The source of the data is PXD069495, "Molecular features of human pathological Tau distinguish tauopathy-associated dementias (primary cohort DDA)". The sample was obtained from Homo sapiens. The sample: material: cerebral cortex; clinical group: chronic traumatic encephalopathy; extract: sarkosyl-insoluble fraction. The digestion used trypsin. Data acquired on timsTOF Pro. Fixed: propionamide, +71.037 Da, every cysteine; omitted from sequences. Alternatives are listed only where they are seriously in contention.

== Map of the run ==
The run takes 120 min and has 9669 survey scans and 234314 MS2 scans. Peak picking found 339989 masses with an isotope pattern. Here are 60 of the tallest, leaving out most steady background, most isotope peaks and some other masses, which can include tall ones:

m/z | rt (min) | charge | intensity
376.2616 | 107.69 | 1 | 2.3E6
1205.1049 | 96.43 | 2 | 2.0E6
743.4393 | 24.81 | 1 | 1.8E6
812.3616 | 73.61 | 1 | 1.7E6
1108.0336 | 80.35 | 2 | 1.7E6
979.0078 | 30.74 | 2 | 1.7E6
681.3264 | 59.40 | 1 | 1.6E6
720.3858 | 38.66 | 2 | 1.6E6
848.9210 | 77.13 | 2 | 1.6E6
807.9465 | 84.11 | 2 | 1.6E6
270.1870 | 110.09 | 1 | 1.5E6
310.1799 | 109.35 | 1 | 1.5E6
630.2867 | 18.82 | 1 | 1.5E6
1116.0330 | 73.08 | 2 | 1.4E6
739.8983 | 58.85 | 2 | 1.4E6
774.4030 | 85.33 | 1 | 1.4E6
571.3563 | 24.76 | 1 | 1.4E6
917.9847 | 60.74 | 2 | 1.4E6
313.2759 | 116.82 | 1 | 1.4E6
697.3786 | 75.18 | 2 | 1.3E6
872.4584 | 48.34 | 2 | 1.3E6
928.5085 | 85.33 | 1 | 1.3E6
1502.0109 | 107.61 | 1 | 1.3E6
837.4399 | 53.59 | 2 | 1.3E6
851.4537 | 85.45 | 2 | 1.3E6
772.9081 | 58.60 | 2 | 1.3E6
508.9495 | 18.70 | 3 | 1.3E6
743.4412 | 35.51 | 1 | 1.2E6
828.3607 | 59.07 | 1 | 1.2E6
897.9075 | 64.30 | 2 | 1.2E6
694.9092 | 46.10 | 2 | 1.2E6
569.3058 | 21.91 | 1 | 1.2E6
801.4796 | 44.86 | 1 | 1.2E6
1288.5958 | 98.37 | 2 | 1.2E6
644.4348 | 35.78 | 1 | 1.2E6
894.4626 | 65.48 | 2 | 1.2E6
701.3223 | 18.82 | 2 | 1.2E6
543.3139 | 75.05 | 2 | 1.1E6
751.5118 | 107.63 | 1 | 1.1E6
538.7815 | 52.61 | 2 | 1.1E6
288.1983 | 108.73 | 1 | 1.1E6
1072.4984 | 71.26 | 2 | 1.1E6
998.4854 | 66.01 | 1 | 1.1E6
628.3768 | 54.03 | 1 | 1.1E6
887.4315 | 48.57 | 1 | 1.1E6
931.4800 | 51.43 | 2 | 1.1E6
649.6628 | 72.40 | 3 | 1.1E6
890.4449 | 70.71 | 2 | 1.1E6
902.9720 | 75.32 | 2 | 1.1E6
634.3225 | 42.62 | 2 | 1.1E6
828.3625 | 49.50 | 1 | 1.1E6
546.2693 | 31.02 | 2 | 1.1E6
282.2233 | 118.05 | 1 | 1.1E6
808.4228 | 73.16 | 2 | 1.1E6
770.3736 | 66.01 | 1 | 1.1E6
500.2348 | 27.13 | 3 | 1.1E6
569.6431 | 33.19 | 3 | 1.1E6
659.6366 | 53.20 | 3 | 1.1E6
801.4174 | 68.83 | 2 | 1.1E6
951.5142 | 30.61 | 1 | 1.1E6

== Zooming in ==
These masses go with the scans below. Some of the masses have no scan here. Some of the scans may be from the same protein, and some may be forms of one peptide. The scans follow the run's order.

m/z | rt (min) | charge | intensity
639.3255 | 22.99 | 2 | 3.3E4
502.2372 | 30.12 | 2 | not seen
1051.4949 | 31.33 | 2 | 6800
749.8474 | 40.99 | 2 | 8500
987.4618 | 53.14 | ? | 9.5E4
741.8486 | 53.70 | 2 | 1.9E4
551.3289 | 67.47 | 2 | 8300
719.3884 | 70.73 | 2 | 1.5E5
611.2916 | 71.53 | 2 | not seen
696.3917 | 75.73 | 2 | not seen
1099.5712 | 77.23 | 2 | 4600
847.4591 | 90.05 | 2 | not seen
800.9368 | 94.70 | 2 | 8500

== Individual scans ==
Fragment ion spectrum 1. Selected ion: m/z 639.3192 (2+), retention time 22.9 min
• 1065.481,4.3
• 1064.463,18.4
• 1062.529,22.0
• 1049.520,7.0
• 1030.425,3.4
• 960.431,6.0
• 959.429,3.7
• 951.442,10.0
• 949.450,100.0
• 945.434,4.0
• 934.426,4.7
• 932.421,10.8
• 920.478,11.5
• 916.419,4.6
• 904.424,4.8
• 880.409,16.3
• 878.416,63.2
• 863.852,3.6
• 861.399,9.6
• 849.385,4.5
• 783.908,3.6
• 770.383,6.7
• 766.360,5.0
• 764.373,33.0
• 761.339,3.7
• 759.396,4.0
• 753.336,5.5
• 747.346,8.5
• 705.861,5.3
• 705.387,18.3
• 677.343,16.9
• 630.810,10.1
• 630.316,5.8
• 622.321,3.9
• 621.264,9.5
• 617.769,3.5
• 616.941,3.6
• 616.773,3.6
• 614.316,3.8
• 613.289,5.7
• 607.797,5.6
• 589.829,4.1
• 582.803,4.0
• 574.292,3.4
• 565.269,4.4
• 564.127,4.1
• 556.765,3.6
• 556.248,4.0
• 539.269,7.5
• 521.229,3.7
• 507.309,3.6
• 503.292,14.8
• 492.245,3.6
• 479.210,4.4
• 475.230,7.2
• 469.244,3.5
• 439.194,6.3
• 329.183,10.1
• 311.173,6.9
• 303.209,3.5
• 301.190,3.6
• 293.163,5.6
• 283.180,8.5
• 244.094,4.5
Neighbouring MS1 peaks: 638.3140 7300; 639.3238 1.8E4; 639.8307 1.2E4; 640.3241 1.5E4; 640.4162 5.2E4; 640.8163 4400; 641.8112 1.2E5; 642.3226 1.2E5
Putative peptide: NTLANSCGTGIR, probability 99%
Ion assignments:
y9	949.450
y8	878.416
y7	764.373
y10	1062.529
y6	677.343
y5	503.292
y9-NH3	932.421
b3	329.183
precursor-NH3^2	630.810
y8-NH3	861.399
y7-NH3	747.346
y9^2	475.230
b3-H2O	311.173
precursor-H2O^2	630.316
a3	301.190

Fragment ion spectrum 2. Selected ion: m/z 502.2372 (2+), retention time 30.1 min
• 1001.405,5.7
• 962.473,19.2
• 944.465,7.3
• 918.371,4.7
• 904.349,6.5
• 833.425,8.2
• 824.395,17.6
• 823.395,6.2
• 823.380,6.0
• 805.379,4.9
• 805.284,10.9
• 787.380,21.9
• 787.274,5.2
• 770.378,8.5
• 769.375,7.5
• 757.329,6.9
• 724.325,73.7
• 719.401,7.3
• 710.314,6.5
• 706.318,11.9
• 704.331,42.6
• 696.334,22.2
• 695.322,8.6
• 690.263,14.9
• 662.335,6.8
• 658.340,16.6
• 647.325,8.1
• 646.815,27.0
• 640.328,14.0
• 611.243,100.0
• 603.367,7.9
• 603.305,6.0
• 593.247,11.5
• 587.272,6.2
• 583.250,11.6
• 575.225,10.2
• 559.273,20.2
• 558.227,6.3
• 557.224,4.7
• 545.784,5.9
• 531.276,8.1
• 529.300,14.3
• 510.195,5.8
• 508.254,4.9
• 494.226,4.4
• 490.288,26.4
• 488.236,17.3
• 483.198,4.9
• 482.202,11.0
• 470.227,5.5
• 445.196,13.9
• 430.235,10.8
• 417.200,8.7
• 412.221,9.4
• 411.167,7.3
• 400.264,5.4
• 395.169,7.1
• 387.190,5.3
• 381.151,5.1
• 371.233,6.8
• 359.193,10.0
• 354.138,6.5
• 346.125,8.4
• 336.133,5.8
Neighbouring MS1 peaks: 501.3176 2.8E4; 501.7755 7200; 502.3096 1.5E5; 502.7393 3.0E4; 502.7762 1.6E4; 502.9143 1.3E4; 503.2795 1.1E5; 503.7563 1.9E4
Putative peptide: TEDVEPQSV, probability 50%
Ion assignments:
y5	559.273
y6	658.340
y6-H2O	640.328
b4	445.196
y4	430.235
y4-H2O	412.221
a4	417.200
b3	346.125

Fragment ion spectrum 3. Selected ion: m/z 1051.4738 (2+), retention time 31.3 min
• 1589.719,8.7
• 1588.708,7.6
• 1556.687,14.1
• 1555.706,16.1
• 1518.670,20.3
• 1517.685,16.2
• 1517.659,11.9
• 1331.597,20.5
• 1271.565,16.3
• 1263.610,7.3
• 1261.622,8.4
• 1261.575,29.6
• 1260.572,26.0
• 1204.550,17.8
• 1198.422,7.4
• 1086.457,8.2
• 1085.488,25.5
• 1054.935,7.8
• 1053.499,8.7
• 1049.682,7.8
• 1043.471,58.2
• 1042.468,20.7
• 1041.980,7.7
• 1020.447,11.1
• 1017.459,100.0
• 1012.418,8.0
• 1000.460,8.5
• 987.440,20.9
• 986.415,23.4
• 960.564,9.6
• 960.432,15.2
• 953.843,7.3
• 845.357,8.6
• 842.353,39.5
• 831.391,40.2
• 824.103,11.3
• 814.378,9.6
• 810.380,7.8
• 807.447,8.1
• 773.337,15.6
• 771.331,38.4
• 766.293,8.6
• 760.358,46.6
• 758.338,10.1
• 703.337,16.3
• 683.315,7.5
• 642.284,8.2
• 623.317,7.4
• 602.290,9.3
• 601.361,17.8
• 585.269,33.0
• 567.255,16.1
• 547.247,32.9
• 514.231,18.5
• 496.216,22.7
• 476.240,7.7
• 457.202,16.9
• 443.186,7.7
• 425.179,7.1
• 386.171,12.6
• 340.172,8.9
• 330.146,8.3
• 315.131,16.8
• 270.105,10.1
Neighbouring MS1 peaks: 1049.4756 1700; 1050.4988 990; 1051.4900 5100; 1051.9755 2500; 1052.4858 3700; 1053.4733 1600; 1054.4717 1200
Putative peptide: GAGEAGAAGEAGSVGEAGGVNEER, probability 99%
Ion assignments:
y10	1017.459
y7	760.358
y8	831.391
b11	842.353
b10	771.331
b8	585.269
y4	547.247
y13+i	1261.575
y13	1260.572
b14	1085.488
b13	986.415
b7-H2O	496.216
y22^2	987.440
precursor-H2O^2	1042.468
y14	1331.597
b7	514.231
b4	315.131
y6	703.337
b16	1271.565
y16	1517.685
b8-H2O	567.255
b20	1555.706
y9	960.432
b5	386.171
y8-NH3	814.378
y12^2	602.290
y17+i	1589.719
b9	642.284
b6	443.186
y17	1588.708
b6-H2O	425.179

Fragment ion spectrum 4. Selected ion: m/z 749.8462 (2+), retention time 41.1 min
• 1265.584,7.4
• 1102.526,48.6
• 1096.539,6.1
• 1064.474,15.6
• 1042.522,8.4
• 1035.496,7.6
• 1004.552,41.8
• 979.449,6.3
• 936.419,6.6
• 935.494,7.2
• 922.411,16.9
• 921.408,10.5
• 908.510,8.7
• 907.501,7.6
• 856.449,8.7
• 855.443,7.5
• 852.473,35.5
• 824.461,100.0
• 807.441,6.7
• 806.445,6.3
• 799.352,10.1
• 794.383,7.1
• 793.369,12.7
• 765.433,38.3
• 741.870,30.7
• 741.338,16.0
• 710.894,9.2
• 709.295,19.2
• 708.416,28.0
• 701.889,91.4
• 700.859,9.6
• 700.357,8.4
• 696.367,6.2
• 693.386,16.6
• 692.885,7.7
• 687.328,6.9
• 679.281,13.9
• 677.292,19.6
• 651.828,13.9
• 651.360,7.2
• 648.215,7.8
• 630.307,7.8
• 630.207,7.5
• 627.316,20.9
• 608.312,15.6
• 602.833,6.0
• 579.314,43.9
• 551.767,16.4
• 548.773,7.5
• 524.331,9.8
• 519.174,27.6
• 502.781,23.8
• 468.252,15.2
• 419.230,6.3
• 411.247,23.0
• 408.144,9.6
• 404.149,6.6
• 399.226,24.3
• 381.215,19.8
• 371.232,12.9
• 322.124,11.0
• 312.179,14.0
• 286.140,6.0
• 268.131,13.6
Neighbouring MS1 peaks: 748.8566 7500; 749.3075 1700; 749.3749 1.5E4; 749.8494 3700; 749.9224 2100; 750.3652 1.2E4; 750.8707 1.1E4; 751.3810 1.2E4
Putative peptide: FCIQQVGDM[Oxidation]TNR, probability 90%
Ion assignments:
y6	709.295
precursor-NH3^2	741.338
y9	1064.474
b2	322.124
y8	936.419

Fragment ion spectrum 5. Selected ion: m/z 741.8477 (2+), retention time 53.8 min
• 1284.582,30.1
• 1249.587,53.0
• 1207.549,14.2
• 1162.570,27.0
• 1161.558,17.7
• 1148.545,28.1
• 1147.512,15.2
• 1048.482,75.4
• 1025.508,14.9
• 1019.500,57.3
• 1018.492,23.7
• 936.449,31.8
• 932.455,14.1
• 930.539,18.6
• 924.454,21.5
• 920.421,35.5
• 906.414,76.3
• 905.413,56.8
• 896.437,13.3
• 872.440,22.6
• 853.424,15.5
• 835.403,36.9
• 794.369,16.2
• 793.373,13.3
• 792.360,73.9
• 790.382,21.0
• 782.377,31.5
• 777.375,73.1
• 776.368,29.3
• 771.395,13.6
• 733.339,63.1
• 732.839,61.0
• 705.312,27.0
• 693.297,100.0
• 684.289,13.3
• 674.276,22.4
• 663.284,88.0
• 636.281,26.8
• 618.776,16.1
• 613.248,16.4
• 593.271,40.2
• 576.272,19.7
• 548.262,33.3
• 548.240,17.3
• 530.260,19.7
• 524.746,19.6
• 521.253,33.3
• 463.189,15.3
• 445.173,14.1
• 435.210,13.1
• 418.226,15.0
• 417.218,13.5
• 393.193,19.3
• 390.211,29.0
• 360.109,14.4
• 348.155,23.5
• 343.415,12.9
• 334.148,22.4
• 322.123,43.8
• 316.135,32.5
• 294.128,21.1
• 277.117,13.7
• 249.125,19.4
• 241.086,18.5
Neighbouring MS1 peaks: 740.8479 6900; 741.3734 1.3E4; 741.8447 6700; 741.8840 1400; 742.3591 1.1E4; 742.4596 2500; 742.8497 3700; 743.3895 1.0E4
Compared with scan 4, the neutral mass is about 16.00 Da lighter. Recurring here: scan 4's b2. Moved by the same mass: scan 4's y6 to 693.297, y8 to 920.421, y9 to 1048.482.
Putative peptide: FCIQQVGDMTNR, probability 99%
Ion assignments:
y6	693.297
y9	1048.482
y7	792.360
precursor-NH3^2	733.339
precursor-H2O^2	732.839
b2	322.123
y8	920.421
y4	521.253
y3	390.211
y5	636.281
a2	294.128
b6	790.382
y9^2	524.746
y10	1161.558
b3	435.210
Probably mixed in: TMTELEIDMNQR, 2+, precursor 740.85. Ions: y3 417.218, y4 548.262, b5 576.272, y5 663.284, b6 705.312, y6 776.368, y7 905.413, y8 1018.492

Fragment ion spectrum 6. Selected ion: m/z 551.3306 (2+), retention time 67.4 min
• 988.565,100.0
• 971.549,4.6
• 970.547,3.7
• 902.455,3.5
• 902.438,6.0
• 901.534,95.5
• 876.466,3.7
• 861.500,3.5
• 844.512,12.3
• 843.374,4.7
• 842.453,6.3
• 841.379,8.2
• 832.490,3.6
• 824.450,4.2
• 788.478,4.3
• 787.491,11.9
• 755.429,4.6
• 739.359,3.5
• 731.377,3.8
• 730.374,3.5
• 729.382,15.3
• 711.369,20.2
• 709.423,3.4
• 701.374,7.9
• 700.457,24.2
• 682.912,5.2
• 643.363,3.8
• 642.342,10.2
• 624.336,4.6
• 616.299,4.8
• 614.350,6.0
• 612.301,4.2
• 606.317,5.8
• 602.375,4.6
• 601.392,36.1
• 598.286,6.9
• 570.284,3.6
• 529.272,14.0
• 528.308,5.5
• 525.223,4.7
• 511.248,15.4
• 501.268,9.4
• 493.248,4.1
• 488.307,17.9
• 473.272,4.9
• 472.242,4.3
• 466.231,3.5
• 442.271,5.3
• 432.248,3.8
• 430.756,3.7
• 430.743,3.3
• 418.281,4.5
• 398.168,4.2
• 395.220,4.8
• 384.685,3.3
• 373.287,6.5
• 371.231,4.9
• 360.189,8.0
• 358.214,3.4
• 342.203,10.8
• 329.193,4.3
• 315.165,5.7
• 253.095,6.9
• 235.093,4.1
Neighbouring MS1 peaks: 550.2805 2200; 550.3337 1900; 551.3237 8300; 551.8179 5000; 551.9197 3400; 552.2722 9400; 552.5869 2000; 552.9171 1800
Putative peptide: LSGGSVLDIIK, probability 99%
Ion assignments:
y10	988.565
y9	901.534
y5	601.392
y6	700.457
b8-H2O	711.369
y4	488.307
b8	729.382
y8	844.512
y7	787.491
internal LDI	342.203
b6	501.268
b9	842.453
b7	614.350
b4	315.165
y9-H2O^2	442.271
a6	473.272
y10-NH3	971.549
b9-H2O	824.450
y10-H2O	970.547

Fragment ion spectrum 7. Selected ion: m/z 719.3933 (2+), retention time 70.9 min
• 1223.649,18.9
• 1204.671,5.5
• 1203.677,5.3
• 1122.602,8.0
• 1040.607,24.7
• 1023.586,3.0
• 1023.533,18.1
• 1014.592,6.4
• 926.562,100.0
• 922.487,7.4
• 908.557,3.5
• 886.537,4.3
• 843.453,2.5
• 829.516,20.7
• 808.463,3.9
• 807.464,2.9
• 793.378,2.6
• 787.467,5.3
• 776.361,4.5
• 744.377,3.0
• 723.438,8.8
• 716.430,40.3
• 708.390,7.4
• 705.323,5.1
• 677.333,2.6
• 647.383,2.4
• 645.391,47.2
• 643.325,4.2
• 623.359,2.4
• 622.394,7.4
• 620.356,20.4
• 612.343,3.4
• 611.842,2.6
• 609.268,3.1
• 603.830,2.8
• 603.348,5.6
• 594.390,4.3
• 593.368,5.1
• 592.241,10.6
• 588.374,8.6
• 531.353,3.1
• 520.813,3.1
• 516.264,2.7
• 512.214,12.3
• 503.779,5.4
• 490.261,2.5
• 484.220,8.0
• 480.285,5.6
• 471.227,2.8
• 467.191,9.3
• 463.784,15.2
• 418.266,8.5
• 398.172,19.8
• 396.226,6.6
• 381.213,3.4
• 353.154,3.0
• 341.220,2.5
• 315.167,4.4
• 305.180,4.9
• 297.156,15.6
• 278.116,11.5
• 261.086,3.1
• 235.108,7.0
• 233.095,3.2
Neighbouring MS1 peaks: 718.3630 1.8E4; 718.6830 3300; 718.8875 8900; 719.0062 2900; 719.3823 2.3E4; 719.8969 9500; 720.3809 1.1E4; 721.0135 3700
Putative peptide: YAYNPLAGGLLTGK, probability 99%
Ion assignments:
y10	926.562
y7	645.391
y8	716.430
y11	1040.607
y9	829.516
b3	398.172
y10^2	463.784
b4	512.214
internal YN	278.116
b5-NH3	592.241
y6	588.374
y4	418.266
a4	484.220
b2	235.108
internal NPLA	396.226
y12+i	1204.671
y12	1203.677
b6-NH3	705.323
y3	305.180
b7-NH3	776.361
y10-H2O	908.557
b5	609.268
y11^2	520.813
y5	531.353
y11-NH3	1023.586
b7	793.378
internal GGLL	341.220

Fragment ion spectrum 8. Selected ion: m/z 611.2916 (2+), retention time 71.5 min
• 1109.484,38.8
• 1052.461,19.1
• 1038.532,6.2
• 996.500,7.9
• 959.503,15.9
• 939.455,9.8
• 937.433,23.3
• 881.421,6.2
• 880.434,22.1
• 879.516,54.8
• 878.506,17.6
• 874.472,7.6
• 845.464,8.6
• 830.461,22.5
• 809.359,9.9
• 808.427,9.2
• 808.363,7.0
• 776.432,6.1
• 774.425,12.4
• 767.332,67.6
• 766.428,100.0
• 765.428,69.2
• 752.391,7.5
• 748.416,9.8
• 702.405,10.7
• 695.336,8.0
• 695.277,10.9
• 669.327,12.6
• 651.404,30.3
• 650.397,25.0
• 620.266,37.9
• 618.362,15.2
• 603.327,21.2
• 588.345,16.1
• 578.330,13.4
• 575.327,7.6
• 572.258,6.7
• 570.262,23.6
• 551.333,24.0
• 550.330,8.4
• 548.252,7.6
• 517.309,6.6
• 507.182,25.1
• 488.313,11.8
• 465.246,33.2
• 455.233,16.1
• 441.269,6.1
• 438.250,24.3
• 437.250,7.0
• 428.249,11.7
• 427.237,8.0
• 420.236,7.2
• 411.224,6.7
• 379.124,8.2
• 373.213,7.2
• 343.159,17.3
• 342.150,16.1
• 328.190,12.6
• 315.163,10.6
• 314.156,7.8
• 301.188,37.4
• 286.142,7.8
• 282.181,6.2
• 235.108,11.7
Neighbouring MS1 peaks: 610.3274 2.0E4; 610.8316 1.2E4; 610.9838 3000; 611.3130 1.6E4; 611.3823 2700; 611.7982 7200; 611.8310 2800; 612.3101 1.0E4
Putative peptide: DMEAWAASLAR picked at isotope +1, probability 75%
Ion assignments:
y6	588.345
y7	774.425
y8	845.464
y5	517.309

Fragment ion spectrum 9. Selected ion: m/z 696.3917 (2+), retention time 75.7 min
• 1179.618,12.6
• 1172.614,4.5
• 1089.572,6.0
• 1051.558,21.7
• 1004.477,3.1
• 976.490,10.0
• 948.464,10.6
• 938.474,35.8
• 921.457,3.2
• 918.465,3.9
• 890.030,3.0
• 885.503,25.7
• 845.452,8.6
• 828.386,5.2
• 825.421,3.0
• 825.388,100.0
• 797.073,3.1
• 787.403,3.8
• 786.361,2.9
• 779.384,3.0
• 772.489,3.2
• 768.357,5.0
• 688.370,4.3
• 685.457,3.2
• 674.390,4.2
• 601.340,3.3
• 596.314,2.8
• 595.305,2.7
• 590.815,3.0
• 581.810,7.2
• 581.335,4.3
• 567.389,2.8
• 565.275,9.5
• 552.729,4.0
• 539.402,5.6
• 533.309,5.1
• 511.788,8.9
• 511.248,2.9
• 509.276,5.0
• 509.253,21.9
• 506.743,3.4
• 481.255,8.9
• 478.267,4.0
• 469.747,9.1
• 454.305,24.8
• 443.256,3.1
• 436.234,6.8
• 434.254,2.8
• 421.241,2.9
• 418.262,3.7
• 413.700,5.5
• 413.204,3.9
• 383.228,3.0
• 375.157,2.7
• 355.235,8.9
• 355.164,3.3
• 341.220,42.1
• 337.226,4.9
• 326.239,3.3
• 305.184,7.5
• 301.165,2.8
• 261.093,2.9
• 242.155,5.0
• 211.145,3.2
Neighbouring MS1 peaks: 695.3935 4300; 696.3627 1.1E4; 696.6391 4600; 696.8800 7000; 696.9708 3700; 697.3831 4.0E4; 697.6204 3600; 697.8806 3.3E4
Putative peptide: VLQIIPYEFNR, probability 99%
Ion assignments:
y6	825.388
b3	341.220
y7	938.474
b4	454.305
y8	1051.558
y9	1179.618
y4	565.275
y7^2	469.747
internal LQI	355.235
y9-NH3^2	581.810
y3	436.234
y6^2	413.204
internal IP	211.145
y7-NH3	921.457
b5	567.389

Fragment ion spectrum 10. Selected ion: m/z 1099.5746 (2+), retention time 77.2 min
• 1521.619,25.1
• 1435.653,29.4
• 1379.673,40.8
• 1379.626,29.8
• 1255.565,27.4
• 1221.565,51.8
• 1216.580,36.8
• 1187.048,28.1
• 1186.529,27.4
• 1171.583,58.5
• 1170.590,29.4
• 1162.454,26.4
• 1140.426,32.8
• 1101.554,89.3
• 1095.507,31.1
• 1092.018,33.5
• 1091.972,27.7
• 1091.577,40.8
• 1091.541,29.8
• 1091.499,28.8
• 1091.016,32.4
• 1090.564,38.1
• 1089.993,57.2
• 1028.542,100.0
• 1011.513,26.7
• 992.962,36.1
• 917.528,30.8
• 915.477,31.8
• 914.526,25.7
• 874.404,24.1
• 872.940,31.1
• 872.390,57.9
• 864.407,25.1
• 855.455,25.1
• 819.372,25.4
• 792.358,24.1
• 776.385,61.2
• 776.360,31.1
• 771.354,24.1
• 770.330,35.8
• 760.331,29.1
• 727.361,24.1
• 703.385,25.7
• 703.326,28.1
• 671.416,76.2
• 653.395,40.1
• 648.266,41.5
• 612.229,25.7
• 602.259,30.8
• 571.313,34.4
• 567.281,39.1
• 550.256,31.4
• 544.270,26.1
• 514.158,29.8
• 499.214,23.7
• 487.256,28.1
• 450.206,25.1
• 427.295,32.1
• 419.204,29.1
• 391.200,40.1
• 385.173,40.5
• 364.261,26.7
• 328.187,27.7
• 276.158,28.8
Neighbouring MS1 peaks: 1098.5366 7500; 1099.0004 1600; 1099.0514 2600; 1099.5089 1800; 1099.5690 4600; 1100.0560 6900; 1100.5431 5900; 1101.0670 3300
Putative peptide: VLMLTLQNDPPSLETGVQDK, probability 60%
Ion assignments:
b9	1028.542
b6	671.416
y7	776.385
b6-H2O	653.395
precursor-H2O^2	1090.564
y11	1170.590
b9-NH3	1011.513

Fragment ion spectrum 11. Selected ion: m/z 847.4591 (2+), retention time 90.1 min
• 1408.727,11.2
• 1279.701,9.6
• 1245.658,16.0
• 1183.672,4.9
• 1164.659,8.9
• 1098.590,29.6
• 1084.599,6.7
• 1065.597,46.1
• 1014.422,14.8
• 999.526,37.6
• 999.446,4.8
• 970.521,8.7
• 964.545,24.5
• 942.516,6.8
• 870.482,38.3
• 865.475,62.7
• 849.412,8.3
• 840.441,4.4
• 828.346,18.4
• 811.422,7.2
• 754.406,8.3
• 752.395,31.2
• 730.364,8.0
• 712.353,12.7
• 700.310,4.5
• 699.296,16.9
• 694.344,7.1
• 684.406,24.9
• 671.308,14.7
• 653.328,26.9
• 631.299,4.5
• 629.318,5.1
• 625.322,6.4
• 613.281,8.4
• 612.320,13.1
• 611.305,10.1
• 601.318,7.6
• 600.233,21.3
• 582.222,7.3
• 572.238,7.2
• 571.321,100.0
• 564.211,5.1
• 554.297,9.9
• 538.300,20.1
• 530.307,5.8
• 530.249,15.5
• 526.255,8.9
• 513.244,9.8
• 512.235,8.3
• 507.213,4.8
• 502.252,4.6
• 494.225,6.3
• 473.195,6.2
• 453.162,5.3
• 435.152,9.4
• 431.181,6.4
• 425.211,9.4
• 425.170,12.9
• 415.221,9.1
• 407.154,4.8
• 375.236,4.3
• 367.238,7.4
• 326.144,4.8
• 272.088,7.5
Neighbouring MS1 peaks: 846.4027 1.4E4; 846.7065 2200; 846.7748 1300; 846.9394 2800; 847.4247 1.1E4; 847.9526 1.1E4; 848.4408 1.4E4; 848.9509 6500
Putative peptide: VSVEDVTVLVDYTVR, probability 99%
Ion assignments:
y7	865.475
y9	1065.597
y6	752.395
y5	653.328
y8	964.545
y4	538.300
b5	530.249
b7-H2O	712.353
y12	1408.727
b6-H2O	611.305
y11	1279.701
b4	415.221
y10	1164.659
y13^2	754.406
b5-H2O	512.235
b7	730.364
a6	601.318
b8-H2O	811.422
b9	942.516
internal SVED	431.181
b6	629.318
a5	502.252
y3	375.236

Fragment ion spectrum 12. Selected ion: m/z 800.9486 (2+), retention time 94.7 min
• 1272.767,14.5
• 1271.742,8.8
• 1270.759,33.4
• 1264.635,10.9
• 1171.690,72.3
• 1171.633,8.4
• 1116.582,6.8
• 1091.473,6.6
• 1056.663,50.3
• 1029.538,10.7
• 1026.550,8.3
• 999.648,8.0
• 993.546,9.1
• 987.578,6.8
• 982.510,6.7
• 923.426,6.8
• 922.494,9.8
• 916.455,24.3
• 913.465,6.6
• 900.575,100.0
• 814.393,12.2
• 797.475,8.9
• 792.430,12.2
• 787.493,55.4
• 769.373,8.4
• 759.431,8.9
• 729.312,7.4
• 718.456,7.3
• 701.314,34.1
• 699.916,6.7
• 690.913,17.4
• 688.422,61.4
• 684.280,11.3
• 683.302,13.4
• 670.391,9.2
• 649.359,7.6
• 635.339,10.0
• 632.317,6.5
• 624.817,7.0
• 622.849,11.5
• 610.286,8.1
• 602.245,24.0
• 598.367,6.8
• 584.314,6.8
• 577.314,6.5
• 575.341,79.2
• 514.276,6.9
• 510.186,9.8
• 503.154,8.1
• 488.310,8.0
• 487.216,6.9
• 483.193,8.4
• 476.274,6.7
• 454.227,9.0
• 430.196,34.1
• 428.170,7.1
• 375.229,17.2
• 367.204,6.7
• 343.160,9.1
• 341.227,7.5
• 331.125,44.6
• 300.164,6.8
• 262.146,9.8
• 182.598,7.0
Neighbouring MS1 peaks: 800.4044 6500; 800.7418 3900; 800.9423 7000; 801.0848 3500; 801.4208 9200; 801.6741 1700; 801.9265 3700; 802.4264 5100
Putative peptide: SDQVN[Deamidated]GVLVLSLLDK, probability 99%
Ion assignments:
y8	900.575
y5	575.341
y11	1171.690
y6	688.422
y7	787.493
y10	1056.663
b3	331.125
b7	701.314
b4	430.196
y12	1270.759
b6	602.245
y13-H2O^2	690.913
y3	375.229
b7-H2O	683.302
precursor-NH3^2	792.430
b8	814.393
b7-NH3	684.280
internal DQV	343.160
b10	1026.550
y4	488.310
y9	999.648
y13^2	699.916
b9	913.465

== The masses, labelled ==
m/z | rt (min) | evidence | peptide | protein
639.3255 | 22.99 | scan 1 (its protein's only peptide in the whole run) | NTLANSCGTGIR | NACC2 (or a close relative) (rests on one peptide)
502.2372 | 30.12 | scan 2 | TEDVEPQSV (only a guess) | PTPRA, if the peptide is right
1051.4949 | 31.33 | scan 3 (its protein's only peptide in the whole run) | GAGEAGAAGEAGSVGEAGGVNEER | PNMA6F (rests on one peptide)
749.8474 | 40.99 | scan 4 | FCIQQVGDM[Oxidation]TNR | PTPRA
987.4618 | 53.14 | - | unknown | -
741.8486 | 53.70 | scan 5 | FCIQQVGDMTNR | PTPRA
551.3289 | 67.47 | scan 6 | LSGGSVLDIIK | OXSR1
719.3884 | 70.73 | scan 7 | YAYNPLAGGLLTGK | AKR7A2 (or a close relative)
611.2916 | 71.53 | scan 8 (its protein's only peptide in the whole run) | DMEAWAASLAR picked at isotope +1 (uncertain) | PNMA6F, if the peptide is right (rests on one peptide)
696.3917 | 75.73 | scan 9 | VLQIIPYEFNR | PTPRA
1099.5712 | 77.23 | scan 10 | VLMLTLQNDPPSLETGVQDK (uncertain) | OXSR1, if the peptide is right
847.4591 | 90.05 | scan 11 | VSVEDVTVLVDYTVR | PTPRA
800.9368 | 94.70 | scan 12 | SDQVN[Deamidated]GVLVLSLLDK | CAVIN1

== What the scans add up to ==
- Scans 4, 5, 9 and 11: 3 peptides of Receptor-type tyrosine-protein phosphatase alpha (PTPRA, P18433). These scans cover residues 367-381, 383-394 and 564-574 of its 802 residues. Scan 2 may belong here too.